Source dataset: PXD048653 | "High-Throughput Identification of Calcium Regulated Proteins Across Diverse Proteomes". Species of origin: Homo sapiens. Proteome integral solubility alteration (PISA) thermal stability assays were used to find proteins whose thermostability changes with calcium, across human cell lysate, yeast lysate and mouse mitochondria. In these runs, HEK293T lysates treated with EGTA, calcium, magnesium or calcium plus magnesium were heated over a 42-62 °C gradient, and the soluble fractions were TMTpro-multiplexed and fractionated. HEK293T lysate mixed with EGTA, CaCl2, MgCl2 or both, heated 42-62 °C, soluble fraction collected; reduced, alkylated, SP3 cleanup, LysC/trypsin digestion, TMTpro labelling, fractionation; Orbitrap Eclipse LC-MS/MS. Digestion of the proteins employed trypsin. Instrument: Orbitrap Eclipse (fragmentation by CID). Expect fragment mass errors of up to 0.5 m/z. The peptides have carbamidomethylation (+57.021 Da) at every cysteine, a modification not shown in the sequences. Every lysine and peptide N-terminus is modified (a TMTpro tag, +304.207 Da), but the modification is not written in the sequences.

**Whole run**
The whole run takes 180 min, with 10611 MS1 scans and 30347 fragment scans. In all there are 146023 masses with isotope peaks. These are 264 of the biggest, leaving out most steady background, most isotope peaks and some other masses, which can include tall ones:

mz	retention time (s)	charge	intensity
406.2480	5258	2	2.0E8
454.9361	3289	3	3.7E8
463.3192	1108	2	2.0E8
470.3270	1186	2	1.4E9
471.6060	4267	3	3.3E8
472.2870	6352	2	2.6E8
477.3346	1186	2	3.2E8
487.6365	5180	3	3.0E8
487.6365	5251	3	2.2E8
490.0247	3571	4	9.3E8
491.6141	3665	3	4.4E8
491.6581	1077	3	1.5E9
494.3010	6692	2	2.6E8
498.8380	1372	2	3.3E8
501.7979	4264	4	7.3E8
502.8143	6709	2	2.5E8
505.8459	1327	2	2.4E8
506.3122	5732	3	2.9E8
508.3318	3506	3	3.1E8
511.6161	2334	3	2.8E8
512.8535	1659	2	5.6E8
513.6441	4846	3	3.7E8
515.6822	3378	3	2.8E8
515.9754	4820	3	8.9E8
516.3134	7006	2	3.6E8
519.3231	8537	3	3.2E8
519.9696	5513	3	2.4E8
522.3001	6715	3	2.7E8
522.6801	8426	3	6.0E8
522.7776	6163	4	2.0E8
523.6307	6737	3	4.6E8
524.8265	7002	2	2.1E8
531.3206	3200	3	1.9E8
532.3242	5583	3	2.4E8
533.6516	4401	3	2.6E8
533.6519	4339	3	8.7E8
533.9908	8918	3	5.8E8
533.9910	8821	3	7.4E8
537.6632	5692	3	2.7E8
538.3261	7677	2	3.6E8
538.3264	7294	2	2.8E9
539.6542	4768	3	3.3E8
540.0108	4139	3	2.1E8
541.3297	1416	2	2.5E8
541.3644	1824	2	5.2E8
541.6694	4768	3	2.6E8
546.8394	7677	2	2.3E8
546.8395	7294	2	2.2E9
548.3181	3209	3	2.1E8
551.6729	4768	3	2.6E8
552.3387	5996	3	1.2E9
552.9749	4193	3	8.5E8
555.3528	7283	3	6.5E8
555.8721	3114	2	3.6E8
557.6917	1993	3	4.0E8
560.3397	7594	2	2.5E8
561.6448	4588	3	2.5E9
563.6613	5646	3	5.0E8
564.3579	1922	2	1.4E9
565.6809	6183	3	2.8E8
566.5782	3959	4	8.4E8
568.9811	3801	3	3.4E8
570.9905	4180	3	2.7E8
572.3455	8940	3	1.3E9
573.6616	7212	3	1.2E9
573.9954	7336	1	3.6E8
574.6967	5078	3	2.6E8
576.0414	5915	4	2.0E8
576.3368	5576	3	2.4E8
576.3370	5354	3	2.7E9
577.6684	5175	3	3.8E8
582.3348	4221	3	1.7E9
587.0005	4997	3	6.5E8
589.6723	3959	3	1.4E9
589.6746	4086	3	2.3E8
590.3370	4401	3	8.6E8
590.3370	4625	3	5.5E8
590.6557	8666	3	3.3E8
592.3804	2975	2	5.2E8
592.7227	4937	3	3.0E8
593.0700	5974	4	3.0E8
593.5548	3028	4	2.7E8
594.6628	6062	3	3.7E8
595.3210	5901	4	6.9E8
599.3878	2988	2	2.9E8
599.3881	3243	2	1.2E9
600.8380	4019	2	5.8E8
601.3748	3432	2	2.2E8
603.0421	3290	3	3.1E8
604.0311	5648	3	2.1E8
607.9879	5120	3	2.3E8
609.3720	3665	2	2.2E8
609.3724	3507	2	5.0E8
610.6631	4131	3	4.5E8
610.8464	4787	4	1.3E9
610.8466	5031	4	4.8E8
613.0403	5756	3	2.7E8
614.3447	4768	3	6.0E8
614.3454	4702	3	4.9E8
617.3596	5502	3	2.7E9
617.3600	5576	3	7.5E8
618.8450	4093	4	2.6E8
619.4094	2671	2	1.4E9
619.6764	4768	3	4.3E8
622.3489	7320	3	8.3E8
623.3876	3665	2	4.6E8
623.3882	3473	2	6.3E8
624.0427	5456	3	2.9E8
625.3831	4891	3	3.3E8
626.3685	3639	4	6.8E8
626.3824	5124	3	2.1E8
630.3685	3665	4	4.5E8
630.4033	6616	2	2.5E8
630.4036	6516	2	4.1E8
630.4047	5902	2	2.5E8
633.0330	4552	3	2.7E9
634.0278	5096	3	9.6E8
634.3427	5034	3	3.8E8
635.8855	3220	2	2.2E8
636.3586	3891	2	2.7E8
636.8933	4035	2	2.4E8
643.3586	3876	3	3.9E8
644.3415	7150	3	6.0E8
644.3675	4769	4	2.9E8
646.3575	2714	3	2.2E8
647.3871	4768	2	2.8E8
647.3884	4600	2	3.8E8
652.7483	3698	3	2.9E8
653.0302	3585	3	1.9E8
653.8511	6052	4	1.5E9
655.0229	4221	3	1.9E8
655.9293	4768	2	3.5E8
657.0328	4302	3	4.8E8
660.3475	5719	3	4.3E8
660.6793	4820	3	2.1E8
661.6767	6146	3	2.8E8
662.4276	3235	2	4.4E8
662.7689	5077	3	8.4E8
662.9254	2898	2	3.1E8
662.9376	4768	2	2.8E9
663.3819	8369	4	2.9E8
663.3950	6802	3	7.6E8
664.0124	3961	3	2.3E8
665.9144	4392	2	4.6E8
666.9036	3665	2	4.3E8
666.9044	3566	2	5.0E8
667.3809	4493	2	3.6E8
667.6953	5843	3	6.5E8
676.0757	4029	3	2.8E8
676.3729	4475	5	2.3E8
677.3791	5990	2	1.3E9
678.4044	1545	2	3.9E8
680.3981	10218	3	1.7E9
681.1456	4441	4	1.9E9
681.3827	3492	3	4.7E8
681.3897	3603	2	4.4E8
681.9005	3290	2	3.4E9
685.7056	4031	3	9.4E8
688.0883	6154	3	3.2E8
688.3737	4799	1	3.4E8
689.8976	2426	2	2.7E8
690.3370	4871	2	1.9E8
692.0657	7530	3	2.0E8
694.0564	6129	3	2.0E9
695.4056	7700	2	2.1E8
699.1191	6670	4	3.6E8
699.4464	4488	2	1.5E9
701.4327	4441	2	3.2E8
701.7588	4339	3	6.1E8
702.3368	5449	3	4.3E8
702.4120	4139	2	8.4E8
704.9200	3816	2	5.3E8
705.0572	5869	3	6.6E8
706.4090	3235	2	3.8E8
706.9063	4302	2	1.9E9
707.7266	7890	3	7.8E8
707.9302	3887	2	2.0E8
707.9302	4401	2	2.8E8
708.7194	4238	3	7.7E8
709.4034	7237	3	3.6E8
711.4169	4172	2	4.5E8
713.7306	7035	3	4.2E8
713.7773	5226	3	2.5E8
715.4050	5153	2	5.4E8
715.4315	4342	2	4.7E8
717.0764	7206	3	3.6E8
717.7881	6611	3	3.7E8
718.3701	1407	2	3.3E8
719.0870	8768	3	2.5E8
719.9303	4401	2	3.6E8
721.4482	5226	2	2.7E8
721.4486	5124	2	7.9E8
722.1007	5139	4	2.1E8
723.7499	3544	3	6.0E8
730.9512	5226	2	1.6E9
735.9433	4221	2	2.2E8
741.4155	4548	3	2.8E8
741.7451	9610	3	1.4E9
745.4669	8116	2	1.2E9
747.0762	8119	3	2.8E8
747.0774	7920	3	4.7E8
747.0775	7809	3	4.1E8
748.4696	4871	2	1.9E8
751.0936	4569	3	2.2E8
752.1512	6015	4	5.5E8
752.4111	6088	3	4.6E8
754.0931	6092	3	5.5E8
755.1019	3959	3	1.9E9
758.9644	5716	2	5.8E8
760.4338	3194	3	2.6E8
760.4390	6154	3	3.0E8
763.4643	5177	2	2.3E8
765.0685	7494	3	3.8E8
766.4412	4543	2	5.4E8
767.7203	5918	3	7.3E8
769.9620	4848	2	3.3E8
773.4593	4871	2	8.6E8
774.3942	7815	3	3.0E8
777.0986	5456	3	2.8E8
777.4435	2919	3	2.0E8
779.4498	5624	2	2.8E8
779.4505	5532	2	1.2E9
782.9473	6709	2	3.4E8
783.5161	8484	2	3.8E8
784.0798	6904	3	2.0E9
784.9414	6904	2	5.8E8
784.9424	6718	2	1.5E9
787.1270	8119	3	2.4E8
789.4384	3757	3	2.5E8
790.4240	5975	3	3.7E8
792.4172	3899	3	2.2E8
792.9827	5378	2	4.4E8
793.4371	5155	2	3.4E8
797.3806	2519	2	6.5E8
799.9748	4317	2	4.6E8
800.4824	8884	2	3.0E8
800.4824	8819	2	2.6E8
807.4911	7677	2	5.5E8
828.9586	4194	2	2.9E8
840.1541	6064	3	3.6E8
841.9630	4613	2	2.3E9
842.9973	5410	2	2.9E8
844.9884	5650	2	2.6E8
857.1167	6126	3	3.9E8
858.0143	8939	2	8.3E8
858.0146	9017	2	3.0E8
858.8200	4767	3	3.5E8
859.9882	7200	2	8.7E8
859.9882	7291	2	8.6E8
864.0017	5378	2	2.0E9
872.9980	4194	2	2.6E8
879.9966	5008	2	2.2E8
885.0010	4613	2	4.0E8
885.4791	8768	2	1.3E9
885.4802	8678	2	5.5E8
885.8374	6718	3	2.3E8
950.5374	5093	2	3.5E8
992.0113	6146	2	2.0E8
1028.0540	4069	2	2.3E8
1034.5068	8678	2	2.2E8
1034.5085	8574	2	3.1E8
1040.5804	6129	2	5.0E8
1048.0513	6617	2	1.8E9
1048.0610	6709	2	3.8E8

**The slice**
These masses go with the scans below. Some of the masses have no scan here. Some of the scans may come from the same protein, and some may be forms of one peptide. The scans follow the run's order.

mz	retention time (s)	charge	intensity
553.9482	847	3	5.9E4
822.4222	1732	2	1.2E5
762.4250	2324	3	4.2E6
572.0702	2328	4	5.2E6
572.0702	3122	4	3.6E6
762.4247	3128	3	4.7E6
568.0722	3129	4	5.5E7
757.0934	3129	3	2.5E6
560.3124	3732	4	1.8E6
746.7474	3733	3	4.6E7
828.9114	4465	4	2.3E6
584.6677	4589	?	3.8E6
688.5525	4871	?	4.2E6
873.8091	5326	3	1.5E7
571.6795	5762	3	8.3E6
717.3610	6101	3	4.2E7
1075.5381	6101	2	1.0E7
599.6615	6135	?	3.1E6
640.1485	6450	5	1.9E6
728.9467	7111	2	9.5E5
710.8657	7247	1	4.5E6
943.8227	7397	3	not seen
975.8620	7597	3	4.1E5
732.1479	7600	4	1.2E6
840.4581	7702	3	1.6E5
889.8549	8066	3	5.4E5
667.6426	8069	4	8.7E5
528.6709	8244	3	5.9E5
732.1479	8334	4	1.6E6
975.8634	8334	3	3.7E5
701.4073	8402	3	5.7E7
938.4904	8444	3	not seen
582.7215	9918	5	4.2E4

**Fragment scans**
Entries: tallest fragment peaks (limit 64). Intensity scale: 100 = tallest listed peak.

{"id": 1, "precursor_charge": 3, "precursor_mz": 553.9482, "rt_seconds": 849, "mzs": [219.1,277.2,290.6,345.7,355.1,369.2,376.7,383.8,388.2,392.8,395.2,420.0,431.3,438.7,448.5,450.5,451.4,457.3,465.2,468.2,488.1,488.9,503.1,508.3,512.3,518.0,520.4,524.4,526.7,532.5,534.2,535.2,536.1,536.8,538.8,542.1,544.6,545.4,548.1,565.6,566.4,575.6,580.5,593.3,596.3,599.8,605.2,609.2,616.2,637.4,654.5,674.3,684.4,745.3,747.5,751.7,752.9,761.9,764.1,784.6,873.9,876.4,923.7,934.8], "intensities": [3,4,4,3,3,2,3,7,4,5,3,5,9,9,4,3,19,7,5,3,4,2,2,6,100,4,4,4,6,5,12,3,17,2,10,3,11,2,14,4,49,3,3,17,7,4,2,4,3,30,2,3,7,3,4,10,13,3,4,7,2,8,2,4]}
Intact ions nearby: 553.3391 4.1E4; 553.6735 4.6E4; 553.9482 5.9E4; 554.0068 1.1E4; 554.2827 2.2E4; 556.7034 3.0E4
Top hit: CAGPGEM[+15.9949]ADK
Reliability: almost certain
Protein: Slit homolog 2 protein (SLIT2, O94813)
Peak labels:
512.3,b7++
566.4,y2
637.4,y3
451.4,y1
593.3,b3
534.2,y7++
538.8,b8-H2O++
438.7,b6++
876.4,b6
457.3,y5++
508.3,a2
465.2,b1
747.5,b5

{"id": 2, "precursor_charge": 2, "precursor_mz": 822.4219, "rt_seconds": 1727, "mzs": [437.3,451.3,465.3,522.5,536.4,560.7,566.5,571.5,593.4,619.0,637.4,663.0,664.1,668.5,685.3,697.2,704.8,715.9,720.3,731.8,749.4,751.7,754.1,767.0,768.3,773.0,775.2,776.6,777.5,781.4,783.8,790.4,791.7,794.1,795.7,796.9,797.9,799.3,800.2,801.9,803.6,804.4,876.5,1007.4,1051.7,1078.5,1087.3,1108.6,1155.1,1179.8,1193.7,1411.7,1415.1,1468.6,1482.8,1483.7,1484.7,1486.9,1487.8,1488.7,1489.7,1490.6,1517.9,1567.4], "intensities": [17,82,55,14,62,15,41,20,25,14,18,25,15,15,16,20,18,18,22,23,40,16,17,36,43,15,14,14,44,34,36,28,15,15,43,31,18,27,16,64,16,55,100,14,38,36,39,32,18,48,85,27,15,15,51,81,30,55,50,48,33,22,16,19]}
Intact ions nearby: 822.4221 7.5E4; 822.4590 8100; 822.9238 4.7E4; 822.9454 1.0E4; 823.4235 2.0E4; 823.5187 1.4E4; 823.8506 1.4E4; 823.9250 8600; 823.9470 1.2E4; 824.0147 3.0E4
Against scan 1, the neutral mass is about 15.99 Da lighter. Shared peaks include scan 1's b1, b3, b6, y1, y2 and y3.
Top hit: CAGPGEMADK
Reliability: almost certain
Protein: Slit homolog 2 protein (SLIT2, O94813)
Peak labels:
876.5,b6
1193.7,b9
451.3,y1
536.4,b2
465.3,b1
1179.8,y9
768.3,y4
566.5,y2
1051.7,y7
1078.5,b8
1108.6,y8
593.4,b3
637.4,y3
437.3,a1
1007.4,b7

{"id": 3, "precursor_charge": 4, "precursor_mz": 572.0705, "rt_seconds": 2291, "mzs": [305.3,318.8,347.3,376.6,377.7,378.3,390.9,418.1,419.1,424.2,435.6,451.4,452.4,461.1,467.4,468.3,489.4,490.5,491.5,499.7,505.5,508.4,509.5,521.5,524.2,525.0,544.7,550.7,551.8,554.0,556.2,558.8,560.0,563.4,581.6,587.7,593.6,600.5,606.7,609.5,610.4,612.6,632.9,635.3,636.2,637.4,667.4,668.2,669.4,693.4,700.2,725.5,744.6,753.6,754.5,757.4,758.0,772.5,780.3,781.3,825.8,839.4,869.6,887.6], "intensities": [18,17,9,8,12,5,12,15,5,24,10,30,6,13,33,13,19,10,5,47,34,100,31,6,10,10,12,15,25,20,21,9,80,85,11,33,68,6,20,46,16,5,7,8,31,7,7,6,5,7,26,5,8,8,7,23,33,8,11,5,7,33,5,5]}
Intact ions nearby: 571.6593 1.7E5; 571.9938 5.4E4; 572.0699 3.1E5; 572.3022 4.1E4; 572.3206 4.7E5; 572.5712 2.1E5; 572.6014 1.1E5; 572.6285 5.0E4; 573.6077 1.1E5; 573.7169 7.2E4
Top hit: AIM[+15.9949]GSGKEDYTGK
Reliability: almost certain
Protein: Spermine synthase (SMS, P52788)
Peak labels:
508.4,y2
609.5,y3
839.4,b10++
509.5,y2 iso1
451.4,y1
700.2,b8++
757.4,b9++
489.4,b2
305.3,y3++
610.4,y3 iso1
772.5,y4
744.6,y8-H2O++
753.6,y8++
825.8,y10++
693.4,b4
452.4,y1 iso1
869.6,y5-H2O
887.6,y5

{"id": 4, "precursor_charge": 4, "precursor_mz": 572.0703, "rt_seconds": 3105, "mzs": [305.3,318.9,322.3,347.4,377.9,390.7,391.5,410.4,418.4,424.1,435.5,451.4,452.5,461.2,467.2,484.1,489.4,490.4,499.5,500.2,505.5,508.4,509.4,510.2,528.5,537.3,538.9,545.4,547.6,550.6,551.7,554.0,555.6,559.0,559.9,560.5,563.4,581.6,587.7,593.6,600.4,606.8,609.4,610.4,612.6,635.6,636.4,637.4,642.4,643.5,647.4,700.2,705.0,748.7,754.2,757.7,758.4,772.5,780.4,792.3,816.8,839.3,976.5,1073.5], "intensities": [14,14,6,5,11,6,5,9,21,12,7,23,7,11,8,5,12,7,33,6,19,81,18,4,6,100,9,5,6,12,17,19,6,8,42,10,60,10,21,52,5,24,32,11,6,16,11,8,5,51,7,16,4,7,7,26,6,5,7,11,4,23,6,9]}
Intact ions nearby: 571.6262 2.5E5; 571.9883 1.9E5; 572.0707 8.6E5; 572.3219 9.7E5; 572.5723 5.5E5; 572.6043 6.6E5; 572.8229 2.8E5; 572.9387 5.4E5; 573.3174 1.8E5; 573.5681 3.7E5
Same precursor as scan 3, but 14 min later. The peaks in common include that scan's b8++, b9++, b10++, y1, y2, y3, y3++ and y4.
Top hit: AIM[+15.9949]GSGKEDYTGK
Reliability: almost certain
Protein: Spermine synthase (SMS, P52788)
Peak labels:
508.4,y2
609.4,y3
757.7,b9++
451.4,y1
839.3,b10++
509.4,y2 iso1
700.2,b8++
635.6,b7++
305.3,y3++
489.4,b2
610.4,y3 iso1
410.4,b6-H2O++
780.4,b5
452.5,y1 iso1
772.5,y4

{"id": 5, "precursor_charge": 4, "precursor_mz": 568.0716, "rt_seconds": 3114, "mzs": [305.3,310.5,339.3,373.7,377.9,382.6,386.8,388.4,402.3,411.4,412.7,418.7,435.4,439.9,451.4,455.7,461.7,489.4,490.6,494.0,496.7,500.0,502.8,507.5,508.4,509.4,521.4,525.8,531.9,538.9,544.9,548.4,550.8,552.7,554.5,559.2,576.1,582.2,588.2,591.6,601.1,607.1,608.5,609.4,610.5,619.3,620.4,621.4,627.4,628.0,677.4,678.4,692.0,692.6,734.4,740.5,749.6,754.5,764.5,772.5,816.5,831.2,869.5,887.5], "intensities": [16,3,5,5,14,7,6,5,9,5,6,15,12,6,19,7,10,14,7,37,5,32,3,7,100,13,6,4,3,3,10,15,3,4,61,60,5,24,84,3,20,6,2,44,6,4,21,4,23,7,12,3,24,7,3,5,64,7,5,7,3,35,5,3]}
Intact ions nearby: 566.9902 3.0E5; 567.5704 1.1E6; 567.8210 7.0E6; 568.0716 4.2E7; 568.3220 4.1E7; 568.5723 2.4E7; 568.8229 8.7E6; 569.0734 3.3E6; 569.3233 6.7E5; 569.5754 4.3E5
Relative to scan 4, the neutral mass is about 15.99 Da lighter. Recurring here: scan 4's b2, y1, y2, y3, y3++ and y4. Shifted by that mass, divided by the ion's charge: scan 4's b5 to 764.5, b7++ to 627.4, b8++ to 692.0, b9++ to 749.6, b10++ to 831.2.
Top hit: AIMGSGKEDYTGK
Reliability: almost certain
Protein: Spermine synthase (SMS, P52788)
Peak labels:
508.4,y2
749.6,b9++
609.4,y3
831.2,b10++
692.0,b8++
627.4,b7++
620.4,b3
451.4,y1
305.3,y3++
489.4,b2
509.4,y2 iso1
677.4,b4
402.3,b6-H2O++
772.5,y4
754.5,y4-H2O
610.5,y3 iso1
764.5,b5
869.5,y5-H2O
621.4,b3 iso1
678.4,b4 iso1
887.5,y5

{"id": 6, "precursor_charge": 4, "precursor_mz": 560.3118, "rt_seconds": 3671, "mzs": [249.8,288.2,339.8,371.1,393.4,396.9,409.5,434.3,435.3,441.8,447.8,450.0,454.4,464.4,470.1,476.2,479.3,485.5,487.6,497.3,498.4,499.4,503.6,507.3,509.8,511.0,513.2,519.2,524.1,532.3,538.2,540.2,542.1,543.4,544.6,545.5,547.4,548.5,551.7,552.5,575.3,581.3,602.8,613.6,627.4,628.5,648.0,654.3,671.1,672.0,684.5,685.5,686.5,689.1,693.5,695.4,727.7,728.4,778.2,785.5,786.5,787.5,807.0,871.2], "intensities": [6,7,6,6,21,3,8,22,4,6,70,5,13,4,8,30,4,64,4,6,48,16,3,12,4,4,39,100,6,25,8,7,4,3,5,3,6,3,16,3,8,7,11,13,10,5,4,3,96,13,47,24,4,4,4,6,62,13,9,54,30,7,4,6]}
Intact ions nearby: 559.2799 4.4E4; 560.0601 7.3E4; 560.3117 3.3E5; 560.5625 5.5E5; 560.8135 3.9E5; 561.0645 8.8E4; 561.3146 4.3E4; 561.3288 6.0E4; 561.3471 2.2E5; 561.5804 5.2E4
Top hit: EPM[+15.9949]KDDITGEPLIR
Reliability: almost certain
Protein: Adenylate kinase 2, mitochondrial (AK2, P54819)
Peak labels:
671.1,b6++
727.7,b7++
785.5,y7
498.4,y4
684.5,y6
786.5,y7 iso1
685.5,y6 iso1
434.3,b1
393.4,y7++
499.4,y4 iso1
613.6,b5++
507.3,y9++
627.4,y5
778.2,b8++
288.2,y2
628.5,y5 iso1
450.0,y8++
435.3,b1 iso1

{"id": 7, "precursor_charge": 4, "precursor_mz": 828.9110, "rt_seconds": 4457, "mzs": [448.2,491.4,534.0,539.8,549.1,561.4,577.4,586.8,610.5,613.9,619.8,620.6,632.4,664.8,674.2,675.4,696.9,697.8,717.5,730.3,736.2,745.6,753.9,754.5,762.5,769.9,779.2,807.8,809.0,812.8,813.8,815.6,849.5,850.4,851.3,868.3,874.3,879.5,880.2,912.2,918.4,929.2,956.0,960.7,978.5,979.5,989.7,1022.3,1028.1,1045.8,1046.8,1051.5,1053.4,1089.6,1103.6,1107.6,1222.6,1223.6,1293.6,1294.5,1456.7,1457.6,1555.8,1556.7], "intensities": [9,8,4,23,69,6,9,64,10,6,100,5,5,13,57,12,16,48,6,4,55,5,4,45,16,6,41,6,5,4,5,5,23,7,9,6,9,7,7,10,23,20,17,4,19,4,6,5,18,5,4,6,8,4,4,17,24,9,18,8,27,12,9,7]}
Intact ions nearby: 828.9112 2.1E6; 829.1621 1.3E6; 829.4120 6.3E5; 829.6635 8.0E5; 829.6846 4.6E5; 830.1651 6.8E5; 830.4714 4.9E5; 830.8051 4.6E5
Top hit: WPENKEDHLVYADEESSNITDGR
Reliability: almost certain
Protein: Nuclear pore complex protein Nup153 (NUP153, P49790)
Peak labels:
674.2,b11+++
736.2,b13+++
697.8,b12+++
754.5,b7++
779.2,b14+++
1456.7,y13
1222.6,y11
918.4,b18+++
849.5,y8
929.2,b10++
978.5,y9
1293.6,y12
1028.1,b21+++
956.0,b19+++
1107.6,y10
762.5,y7
696.9,b6++
1457.6,y13 iso1
675.4,y6
1223.6,y11 iso1
851.3,b16+++
448.2,y4
1555.8,y14
1294.5,y12 iso1
491.4,b1
879.5,b9++
1556.7,y14 iso1
850.4,y8 iso1
717.5,b3
561.4,y5
632.4,b5++
1089.6,y10-H2O
979.5,y9 iso1
1103.6,b13++

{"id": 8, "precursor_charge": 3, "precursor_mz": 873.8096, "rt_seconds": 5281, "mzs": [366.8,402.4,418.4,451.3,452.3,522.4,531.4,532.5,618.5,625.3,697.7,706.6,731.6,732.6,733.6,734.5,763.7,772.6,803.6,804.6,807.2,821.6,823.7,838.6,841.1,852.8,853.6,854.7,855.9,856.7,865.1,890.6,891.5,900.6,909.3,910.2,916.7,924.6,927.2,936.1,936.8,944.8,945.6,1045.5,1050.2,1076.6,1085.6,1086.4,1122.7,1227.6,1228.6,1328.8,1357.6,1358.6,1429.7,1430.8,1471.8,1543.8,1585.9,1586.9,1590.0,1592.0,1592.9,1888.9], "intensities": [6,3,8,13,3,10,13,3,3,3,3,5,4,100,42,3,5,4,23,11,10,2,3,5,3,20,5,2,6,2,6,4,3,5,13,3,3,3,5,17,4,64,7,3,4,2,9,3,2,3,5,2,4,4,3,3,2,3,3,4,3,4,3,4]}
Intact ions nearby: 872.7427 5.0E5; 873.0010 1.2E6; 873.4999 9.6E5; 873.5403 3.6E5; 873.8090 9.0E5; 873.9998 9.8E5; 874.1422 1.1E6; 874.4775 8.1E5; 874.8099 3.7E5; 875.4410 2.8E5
Top hit: not identified

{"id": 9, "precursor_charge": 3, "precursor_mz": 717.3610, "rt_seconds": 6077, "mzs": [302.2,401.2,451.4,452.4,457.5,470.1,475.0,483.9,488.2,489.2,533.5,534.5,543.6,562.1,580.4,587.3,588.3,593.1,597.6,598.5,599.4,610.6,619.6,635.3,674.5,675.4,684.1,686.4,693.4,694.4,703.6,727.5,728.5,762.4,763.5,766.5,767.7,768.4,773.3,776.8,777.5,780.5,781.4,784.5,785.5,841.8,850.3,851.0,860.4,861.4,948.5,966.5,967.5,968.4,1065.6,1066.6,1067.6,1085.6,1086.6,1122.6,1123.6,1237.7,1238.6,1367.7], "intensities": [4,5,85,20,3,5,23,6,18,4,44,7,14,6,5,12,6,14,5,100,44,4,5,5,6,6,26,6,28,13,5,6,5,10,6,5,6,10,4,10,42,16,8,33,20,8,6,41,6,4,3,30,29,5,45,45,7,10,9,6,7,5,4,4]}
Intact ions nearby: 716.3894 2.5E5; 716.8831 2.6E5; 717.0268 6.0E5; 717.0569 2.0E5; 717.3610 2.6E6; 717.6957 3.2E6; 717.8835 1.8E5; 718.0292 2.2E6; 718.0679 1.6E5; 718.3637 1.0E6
Top hit: DCISWVGDEGEFK
Reliability: almost certain
Protein: GA-binding protein alpha chain (GABPA, Q06546)
Peak labels:
598.5,y2
451.4,y1
1065.6,b6
599.4,y2 iso1
533.5,b6++
784.5,y4
966.5,b5
693.4,b3
684.1,b9++
452.4,y1 iso1
785.5,y4 iso1
780.5,b4
593.1,y8++
543.6,y7++
694.4,b3 iso1
1085.6,y7
776.8,b11++ or y11-H2O++
762.4,b4-H2O
781.4,b4 iso1
1122.6,b7
727.5,y3
619.6,b8++
766.5,y4-H2O
1237.7,b8
1238.6,b8 iso1
948.5,b5-H2O
457.5,y5++

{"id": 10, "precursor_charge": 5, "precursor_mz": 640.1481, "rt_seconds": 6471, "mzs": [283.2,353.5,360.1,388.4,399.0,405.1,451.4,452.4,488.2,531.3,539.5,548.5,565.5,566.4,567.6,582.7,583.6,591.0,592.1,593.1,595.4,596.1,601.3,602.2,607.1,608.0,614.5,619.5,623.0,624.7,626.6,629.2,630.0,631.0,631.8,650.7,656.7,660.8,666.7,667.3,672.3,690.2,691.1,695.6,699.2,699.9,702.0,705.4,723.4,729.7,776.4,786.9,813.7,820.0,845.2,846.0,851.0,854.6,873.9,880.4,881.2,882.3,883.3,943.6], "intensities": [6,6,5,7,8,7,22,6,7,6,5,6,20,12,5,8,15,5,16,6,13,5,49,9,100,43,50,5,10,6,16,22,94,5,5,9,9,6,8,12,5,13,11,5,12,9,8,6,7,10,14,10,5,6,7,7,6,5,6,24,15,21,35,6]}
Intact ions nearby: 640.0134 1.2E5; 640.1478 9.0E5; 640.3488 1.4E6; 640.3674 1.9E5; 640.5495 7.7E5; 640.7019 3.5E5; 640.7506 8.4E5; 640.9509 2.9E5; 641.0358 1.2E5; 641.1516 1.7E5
Top hit: MQTDKPFDQTTISLQMGTNK
Reliability: almost certain
Protein: Calponin-3 (CNN3, Q15417)
Peak labels:
607.1,b5++
451.4,y1
565.5,y2
592.1,y8++
699.2,y10++
723.4,y4
705.4,y4-H2O
452.4,y1 iso1
854.6,y5
813.7,y12++

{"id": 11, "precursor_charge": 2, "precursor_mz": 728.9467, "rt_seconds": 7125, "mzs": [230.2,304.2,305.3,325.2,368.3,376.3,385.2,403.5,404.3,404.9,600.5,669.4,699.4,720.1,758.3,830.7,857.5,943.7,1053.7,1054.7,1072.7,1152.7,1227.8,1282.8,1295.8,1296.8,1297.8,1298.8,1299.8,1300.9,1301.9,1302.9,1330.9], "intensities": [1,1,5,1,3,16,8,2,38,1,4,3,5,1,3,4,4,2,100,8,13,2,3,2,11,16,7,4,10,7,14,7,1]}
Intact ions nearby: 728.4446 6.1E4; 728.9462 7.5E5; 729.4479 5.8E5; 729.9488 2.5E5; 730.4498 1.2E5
Top hit: VPVVMLEPIR
Reliability: almost certain
Protein: Transcription intermediary factor 1-alpha (TRIM24, O15164)
Peak labels:
1053.7,y9
404.3,b1
376.3,a1
1072.7,b7
385.2,y3
305.3,y5-H2O++
699.4,b4
830.7,b5
600.5,b3
857.5,y7
368.3,y3-NH3
758.3,y6
943.7,b6
1282.8,b9

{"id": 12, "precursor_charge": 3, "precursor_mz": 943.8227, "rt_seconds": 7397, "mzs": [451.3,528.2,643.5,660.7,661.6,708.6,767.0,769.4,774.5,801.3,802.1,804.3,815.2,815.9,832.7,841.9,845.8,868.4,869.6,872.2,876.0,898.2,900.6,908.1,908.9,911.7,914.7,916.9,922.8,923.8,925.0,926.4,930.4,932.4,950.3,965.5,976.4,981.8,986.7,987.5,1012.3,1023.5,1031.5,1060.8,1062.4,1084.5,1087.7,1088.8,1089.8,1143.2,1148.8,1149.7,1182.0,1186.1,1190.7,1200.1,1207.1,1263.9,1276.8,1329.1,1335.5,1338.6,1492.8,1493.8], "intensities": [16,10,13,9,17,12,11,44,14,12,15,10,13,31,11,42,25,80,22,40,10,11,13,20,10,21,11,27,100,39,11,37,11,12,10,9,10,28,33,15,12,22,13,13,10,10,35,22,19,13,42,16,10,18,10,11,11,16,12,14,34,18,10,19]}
Top hit: YWDVPPPGFEHITPM[+15.9949]QYK
Reliability: almost certain
Protein: Splicing factor U2AF 65 kDa subunit (U2AF2, P26368)
Peak labels:
922.8,b13++
868.4,b4
769.4,b3
872.2,b12++
1087.7,y6
986.7,y5
815.9,b11++
981.8,y14++
869.6,b4 iso1
451.3,y1
1031.5,y15++
1492.8,b10
1062.4,b6
965.5,b5

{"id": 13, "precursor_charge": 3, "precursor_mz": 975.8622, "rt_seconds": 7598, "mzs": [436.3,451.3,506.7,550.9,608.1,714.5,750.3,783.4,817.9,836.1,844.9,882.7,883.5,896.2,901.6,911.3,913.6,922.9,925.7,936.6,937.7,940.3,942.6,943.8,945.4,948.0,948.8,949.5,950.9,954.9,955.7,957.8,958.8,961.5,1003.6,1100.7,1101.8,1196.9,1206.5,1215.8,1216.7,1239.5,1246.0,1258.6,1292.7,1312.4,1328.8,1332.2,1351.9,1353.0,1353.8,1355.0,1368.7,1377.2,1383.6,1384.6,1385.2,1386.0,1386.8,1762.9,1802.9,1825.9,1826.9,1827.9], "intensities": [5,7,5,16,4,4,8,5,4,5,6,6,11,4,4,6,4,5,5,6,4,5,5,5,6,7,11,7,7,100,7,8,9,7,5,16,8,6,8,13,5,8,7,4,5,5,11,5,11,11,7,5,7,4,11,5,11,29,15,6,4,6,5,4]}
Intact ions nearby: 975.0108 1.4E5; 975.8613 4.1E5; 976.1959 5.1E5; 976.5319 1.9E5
Top hit: MVTM[+15.9949]VEIDQMVIDGCKK
Reliability: almost certain
Protein: Spermine synthase (SMS, P52788)
Peak labels:
550.9,y4++
1100.7,y4
1215.8,y5
883.5,y2
1328.8,y6
750.3,b10++
1239.5,b8
1101.8,y4 iso1
451.3,y1
1825.9,b13
783.4,b4
1216.7,y5 iso1
436.3,b1
1826.9,b13 iso1
714.5,y7++
901.6,y10++
913.6,b13++

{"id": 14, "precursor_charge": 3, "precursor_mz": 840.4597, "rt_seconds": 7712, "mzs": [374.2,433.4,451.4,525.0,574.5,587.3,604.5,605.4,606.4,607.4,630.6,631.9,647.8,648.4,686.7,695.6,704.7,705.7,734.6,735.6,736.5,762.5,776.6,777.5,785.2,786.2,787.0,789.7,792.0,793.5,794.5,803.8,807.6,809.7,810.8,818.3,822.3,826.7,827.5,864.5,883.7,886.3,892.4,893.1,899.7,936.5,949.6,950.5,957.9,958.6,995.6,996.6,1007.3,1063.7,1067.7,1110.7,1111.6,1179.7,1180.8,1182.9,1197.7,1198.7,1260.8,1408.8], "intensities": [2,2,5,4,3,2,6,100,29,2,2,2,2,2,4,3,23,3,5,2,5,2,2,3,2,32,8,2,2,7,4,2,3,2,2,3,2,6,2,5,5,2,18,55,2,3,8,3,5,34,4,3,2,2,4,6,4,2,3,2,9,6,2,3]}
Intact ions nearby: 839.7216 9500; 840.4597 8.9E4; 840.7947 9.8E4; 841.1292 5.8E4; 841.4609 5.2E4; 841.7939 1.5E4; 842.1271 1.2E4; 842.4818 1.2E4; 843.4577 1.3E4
Top hit: QSTLNFDSPLYVGGMPGK
Reliability: highly likely
Protein: Slit homolog 2 protein (SLIT2, O94813)
Peak labels:
605.4,y3
786.2,b11++
606.4,y3 iso1
704.7,b10++
892.4,b14++
1197.7,b8
949.6,y7
793.5,y5
1198.7,b8 iso1
1110.7,b7
451.4,y1
736.5,y4
734.6,b4
995.6,b6
1111.6,b7 iso1
794.5,y5 iso1
996.6,b6 iso1
950.5,y7 iso1
735.6,b4 iso1

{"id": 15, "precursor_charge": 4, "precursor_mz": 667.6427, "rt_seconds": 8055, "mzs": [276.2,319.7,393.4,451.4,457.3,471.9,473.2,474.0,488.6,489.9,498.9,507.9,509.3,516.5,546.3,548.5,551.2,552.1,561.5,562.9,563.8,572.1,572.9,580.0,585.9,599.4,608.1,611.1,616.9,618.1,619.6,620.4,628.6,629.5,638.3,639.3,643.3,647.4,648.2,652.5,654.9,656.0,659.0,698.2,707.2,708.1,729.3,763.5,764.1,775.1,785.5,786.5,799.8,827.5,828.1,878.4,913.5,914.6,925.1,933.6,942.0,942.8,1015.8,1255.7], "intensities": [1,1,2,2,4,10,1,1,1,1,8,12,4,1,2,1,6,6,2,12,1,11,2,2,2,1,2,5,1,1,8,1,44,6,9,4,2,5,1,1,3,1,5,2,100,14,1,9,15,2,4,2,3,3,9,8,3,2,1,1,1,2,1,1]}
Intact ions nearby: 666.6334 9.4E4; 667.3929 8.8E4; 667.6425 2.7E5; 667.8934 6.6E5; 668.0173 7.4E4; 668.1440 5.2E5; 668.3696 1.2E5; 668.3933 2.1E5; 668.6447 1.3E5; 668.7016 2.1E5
Top hit: M[+15.9949]SVFQTQLPTLGVGALKPR
Reliability: almost certain
Protein: Protein transport protein Sec24A (SEC24A, O95486)
Peak labels:
707.2,y11++
628.6,y15+++
507.9,b6++
572.1,b7++
471.9,y11+++
763.5,y12++
638.3,b3
878.4,y14++
785.5,b4
639.3,b3 iso1
913.5,b5
827.5,y13++
775.1,b11-H2O++
608.1,y9++
914.6,b5 iso1
786.5,b4 iso1

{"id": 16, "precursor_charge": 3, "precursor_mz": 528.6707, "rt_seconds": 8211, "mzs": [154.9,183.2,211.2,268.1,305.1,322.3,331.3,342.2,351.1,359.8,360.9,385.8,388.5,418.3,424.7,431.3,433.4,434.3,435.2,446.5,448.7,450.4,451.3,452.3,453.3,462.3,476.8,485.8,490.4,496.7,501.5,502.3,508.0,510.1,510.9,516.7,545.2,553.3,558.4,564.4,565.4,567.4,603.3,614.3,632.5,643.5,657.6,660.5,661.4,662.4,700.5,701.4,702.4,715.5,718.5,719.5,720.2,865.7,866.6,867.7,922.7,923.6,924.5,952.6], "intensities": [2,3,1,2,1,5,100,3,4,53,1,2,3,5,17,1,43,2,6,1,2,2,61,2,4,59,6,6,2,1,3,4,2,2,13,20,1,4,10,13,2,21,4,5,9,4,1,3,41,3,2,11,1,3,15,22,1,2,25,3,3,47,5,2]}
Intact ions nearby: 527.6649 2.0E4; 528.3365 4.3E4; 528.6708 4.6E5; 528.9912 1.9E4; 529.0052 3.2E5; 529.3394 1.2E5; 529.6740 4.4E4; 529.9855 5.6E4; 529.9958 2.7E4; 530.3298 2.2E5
Top hit: LLTSFGPLK
Reliability: almost certain
Protein: Splicing factor U2AF 65 kDa subunit (U2AF2, P26368)
Peak labels:
331.3,y3++
451.3,y1
462.3,b6++
359.8,y4++
923.6,b6
433.4,y5++
661.4,y3
866.6,b5
719.5,b4
567.4,b8++
424.7,b5-H2O++ or y5-NH3++
718.5,y4
564.4,y2
510.9,b7++
701.4,b4-H2O or y4-NH3
558.4,b8-H2O++
632.5,b3
476.8,y6++
924.5,b6 iso1
614.3,b3-H2O
418.3,b1
643.5,y3-H2O
453.3,b6-H2O++
867.7,b5 iso1
662.4,y3 iso1
452.3,y1 iso1
565.4,y2 iso1
952.6,y6

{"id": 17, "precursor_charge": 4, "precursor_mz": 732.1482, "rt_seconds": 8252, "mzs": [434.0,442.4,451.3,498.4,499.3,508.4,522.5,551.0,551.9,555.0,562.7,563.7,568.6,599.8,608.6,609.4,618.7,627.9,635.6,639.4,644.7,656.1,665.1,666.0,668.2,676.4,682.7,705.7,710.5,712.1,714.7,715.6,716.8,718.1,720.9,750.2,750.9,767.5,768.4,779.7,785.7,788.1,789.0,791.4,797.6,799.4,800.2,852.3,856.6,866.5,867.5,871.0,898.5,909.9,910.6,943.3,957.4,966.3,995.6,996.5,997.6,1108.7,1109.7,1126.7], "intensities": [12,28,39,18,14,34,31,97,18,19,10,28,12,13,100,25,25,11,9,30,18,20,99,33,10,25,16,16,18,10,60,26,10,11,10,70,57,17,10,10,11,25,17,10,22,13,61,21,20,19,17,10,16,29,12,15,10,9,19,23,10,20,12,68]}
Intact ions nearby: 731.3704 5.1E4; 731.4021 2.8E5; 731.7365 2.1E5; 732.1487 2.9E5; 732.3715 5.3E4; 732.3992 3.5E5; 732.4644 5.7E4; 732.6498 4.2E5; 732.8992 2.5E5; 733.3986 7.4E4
Same neutral mass as scan 13, in a different charge state, but 11 min later. A modification may sit on another residue here, which would move the fragments between the two sites. The peaks in common include that scan's b10++, y1 and y4++.
Top hit: MVTMVEIDQM[+15.9949]VIDGCKK
Reliability: almost certain
Protein: Spermine synthase (SMS, P52788)
Peak labels:
608.6,y5++ or a3
665.1,y6++
551.0,y4++
750.2,b10++
714.7,y7++ or y13-H2O+++
451.3,y1
522.5,y3++
788.1,y8++
676.4,b9++
1108.7,b7
866.5,b5
995.6,b6
767.5,b4
799.4,b11++
1109.7,b7 iso1
768.4,b4 iso1
966.3,y11++

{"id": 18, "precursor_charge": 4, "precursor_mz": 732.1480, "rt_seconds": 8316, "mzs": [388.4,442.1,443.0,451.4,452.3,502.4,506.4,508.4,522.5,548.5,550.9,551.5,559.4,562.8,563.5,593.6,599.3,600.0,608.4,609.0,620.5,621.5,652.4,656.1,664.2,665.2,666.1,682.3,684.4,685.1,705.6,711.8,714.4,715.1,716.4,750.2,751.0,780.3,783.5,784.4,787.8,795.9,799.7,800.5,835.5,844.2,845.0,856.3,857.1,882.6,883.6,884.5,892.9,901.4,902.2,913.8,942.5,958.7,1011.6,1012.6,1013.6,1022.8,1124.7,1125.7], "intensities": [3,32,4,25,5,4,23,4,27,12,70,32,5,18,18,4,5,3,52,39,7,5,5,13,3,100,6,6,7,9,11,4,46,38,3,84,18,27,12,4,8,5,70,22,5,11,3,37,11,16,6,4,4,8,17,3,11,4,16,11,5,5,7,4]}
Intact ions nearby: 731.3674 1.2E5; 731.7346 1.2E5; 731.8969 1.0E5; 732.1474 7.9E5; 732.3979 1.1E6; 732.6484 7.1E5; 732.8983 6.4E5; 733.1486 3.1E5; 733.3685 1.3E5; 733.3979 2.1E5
Same precursor as scan 17. A modification may sit on another residue here, which would move the fragments between the two sites. Recurring here: scan 17's b10++, b11++, y1, y3++, y4++ and y6++.
Top hit: M[+15.9949]VTMVEIDQMVIDGCKK
Reliability: highly likely
Protein: Spermine synthase (SMS, P52788)
Peak labels:
665.2,y6++
750.2,b10++
550.9,y4++
799.7,b11++
608.4,y5++
856.3,b12++
551.5,b2
522.5,y3++
780.3,y8++
451.4,y1
506.4,b6++
1011.6,b6
882.6,b5
783.5,b4
844.2,y9++
1012.6,b6 iso1
1124.7,b7
684.4,b9++
620.5,b8++
652.4,b3
1022.8,y12++
1125.7,b7 iso1
784.4,b4 iso1

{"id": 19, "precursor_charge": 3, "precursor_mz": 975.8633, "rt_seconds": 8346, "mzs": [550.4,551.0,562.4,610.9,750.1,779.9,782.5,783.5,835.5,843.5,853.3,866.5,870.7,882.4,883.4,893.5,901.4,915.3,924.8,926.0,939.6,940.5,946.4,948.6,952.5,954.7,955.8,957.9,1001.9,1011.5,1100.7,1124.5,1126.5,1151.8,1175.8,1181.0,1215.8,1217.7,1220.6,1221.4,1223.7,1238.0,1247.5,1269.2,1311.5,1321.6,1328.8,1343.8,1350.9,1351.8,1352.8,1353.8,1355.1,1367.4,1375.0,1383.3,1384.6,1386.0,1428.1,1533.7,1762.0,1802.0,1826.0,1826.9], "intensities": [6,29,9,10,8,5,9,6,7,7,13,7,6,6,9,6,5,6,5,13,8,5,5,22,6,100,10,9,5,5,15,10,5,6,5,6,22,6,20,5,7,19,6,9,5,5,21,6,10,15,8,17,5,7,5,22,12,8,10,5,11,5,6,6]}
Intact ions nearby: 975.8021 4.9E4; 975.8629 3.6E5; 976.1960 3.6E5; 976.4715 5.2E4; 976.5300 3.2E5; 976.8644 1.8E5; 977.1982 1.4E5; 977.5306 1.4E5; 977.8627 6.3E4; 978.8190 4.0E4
The same precursor as scan 13, but 12 min later. Recurring here: that scan's b10++, b13, y4, y4++, y5, y6 and y10++.
Top hit: MVTM[+15.9949]VEIDQMVIDGCKK
Reliability: highly likely
Alternative assignments: M[+15.9949]VTMVEIDQMVIDGCKK [less likely]
Too few site-determining ions to place the modification firmly.
Protein: Spermine synthase (SMS, P52788)
Peak labels, taking the likeliest candidate:
551.0,y4++
1215.8,y5
1328.8,y6
1238.0,b16++
1100.7,y4
1428.1,y7
1124.5,b7
957.9,y11++
750.1,b10++
1826.9,b13 iso1
1826.0,b13
882.4,b5
1802.0,y10
901.4,y10++
779.9,y8++
1011.5,b6

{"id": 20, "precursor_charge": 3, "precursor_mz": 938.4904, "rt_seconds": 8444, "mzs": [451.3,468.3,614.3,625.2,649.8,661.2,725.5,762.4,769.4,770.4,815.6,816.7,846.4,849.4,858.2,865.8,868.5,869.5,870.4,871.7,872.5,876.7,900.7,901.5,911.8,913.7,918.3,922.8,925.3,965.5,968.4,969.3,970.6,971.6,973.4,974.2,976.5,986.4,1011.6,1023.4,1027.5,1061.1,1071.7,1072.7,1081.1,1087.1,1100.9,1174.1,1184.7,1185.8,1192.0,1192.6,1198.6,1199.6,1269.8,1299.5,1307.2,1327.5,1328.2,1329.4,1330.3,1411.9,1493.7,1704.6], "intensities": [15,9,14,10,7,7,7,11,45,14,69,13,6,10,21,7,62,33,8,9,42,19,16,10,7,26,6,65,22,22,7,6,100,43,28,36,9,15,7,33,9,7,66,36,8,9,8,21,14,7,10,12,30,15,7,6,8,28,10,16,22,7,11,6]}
Relative to scan 12, this peptide measures about 16.00 Da lighter. The peaks in common include that scan's b3, b4, b5, b11++, b13++ and y1. Shifted by that mass, divided by the ion's charge: scan 12's y5 to 970.6, y6 to 1071.7, y14++ to 973.4, y15++ to 1023.4.
Top hit: YWDVPPPGFEHITPMQYK
Reliability: almost certain
Protein: Splicing factor U2AF 65 kDa subunit (U2AF2, P26368)
Peak labels:
970.6,y5
815.6,b11++
1071.7,y6
922.8,b13++
868.5,b4
769.4,b3
971.6,y5 iso1
1072.7,y6 iso1
869.5,b4 iso1
1023.4,y15++
1198.6,b8-H2O
973.4,y14++
913.7,b13-H2O++
925.3,y13++
965.5,b5
1174.1,y17++ or b17-NH3++
876.7,y12++
1199.6,b8-H2O iso1
451.3,y1
614.3,y2
770.4,b3 iso1
1184.7,y7
468.3,b1
1027.5,b15-H2O++
1100.9,b16++
725.5,y3-NH3
1185.8,y7 iso1

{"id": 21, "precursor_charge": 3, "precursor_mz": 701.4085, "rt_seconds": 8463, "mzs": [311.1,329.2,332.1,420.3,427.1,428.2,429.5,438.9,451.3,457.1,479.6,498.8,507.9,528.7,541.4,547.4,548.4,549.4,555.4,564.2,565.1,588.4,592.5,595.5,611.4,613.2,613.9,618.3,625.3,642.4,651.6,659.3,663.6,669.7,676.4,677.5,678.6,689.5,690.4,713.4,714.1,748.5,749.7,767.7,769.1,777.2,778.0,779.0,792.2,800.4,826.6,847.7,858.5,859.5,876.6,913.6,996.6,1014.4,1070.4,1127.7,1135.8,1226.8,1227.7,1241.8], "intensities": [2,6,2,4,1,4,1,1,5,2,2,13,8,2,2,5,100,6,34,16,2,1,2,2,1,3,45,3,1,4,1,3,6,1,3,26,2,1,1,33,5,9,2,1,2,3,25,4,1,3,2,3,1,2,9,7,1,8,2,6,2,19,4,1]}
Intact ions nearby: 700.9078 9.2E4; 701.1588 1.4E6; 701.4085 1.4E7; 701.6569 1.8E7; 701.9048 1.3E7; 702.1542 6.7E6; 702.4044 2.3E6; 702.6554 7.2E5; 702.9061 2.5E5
Top hit: DPPWITLVQAEPK
Reliability: almost certain
Protein: MICAL-like protein 1 (MICALL1, Q8N3F8)
Peak labels:
548.4,y2
613.9,b8++
555.4,b7-H2O++
713.4,b10++
677.5,y3
778.0,b11++
1226.8,b8
564.2,b7++
498.8,b6-H2O++
876.6,y5
748.5,y4
507.9,b6++
913.6,b5
549.4,y2 iso1
1127.7,b7
451.3,y1
420.3,b1
1227.7,b8 iso1
800.4,b4
769.1,b11-H2O++
678.6,y3 iso1
749.7,y4 iso1

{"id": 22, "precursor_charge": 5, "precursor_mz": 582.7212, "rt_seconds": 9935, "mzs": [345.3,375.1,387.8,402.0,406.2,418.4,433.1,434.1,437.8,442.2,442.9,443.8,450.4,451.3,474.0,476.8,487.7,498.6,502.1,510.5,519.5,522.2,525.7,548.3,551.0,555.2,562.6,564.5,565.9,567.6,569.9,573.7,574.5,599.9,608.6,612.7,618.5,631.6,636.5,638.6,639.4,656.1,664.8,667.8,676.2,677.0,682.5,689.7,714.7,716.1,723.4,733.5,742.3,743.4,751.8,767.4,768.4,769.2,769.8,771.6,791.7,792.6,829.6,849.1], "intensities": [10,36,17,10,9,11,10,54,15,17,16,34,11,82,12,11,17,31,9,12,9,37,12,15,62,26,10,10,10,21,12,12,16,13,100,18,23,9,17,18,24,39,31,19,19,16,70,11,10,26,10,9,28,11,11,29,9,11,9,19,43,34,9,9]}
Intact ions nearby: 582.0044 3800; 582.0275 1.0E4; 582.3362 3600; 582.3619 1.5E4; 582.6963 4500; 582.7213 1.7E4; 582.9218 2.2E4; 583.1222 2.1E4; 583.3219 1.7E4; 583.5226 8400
Against scan 18, the neutral mass is about 15.99 Da lighter. Recurring here: that scan's y1 and y4++. Moved by the same mass, divided by the ion's charge: that scan's b3 to 636.5, b4 to 767.4, b11++ to 791.7.
Top hit: MVTMVEIDQMVIDGCKK
Reliability: almost certain
Protein: Spermine synthase (SMS, P52788)
Peak labels:
608.6,y5++ or a3
451.3,y1
682.5,y12+++
551.0,y4++
791.7,b11++
767.4,b4
636.5,b3
768.4,b4 iso1

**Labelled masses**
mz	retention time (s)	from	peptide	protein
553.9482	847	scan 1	CAGPGEM[+15.9949]ADK	SLIT2
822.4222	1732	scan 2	CAGPGEMADK	SLIT2
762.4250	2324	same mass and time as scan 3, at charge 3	AIM[+15.9949]GSGKEDYTGK	SMS
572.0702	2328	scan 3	AIM[+15.9949]GSGKEDYTGK	SMS
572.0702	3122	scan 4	AIM[+15.9949]GSGKEDYTGK	SMS
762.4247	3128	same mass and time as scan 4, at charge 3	AIM[+15.9949]GSGKEDYTGK	SMS
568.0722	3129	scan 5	AIMGSGKEDYTGK	SMS
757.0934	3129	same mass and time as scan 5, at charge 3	AIMGSGKEDYTGK	SMS
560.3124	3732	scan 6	EPM[+15.9949]KDDITGEPLIR	AK2
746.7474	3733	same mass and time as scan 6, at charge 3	EPM[+15.9949]KDDITGEPLIR	AK2
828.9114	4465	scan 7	WPENKEDHLVYADEESSNITDGR	NUP153
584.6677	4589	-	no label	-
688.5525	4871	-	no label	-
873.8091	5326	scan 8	no label	-
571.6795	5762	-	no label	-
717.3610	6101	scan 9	DCISWVGDEGEFK	GABPA
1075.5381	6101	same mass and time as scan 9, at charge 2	DCISWVGDEGEFK	GABPA
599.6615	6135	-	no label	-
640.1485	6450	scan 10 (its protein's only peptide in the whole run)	MQTDKPFDQTTISLQMGTNK	CNN3 (rests on one peptide)
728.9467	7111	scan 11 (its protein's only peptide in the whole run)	VPVVMLEPIR	TRIM24 (rests on one peptide)
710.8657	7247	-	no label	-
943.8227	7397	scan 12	YWDVPPPGFEHITPM[+15.9949]QYK	U2AF2
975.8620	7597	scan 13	MVTM[+15.9949]VEIDQMVIDGCKK	SMS
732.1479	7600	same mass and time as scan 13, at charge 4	MVTM[+15.9949]VEIDQMVIDGCKK	SMS
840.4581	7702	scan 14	QSTLNFDSPLYVGGMPGK	SLIT2
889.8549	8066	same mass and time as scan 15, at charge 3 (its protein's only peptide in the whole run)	M[+15.9949]SVFQTQLPTLGVGALKPR	SEC24A (rests on one peptide)
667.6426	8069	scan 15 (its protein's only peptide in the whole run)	M[+15.9949]SVFQTQLPTLGVGALKPR	SEC24A (rests on one peptide)
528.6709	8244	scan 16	LLTSFGPLK	U2AF2
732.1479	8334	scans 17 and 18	MVTMVEIDQM[+15.9949]VIDGCKK	SMS
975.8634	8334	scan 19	MVTM[+15.9949]VEIDQMVIDGCKK (site uncertain)	SMS
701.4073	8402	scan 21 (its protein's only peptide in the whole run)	DPPWITLVQAEPK	MICALL1 (rests on one peptide)
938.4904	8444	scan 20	YWDVPPPGFEHITPMQYK	U2AF2
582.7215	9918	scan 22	MVTMVEIDQMVIDGCKK	SMS

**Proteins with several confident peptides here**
- Scans 1, 2 and 14: 2 peptides of Slit homolog 2 protein (SLIT2, O94813). These scans cover residues 886-895 and 1270-1287 of its 1529 residues.
- Scans 3, 4, 5, 13, 17, 18, 19 and 22: 2 peptides of Spermine synthase (SMS, P52788). These scans cover residues 180-192 and 215-231 of its 366 residues.
- Scans 12, 16 and 20: 2 peptides of Splicing factor U2AF 65 kDa subunit (U2AF2, P26368). These scans cover residues 91-108 and 278-286 of its 475 residues.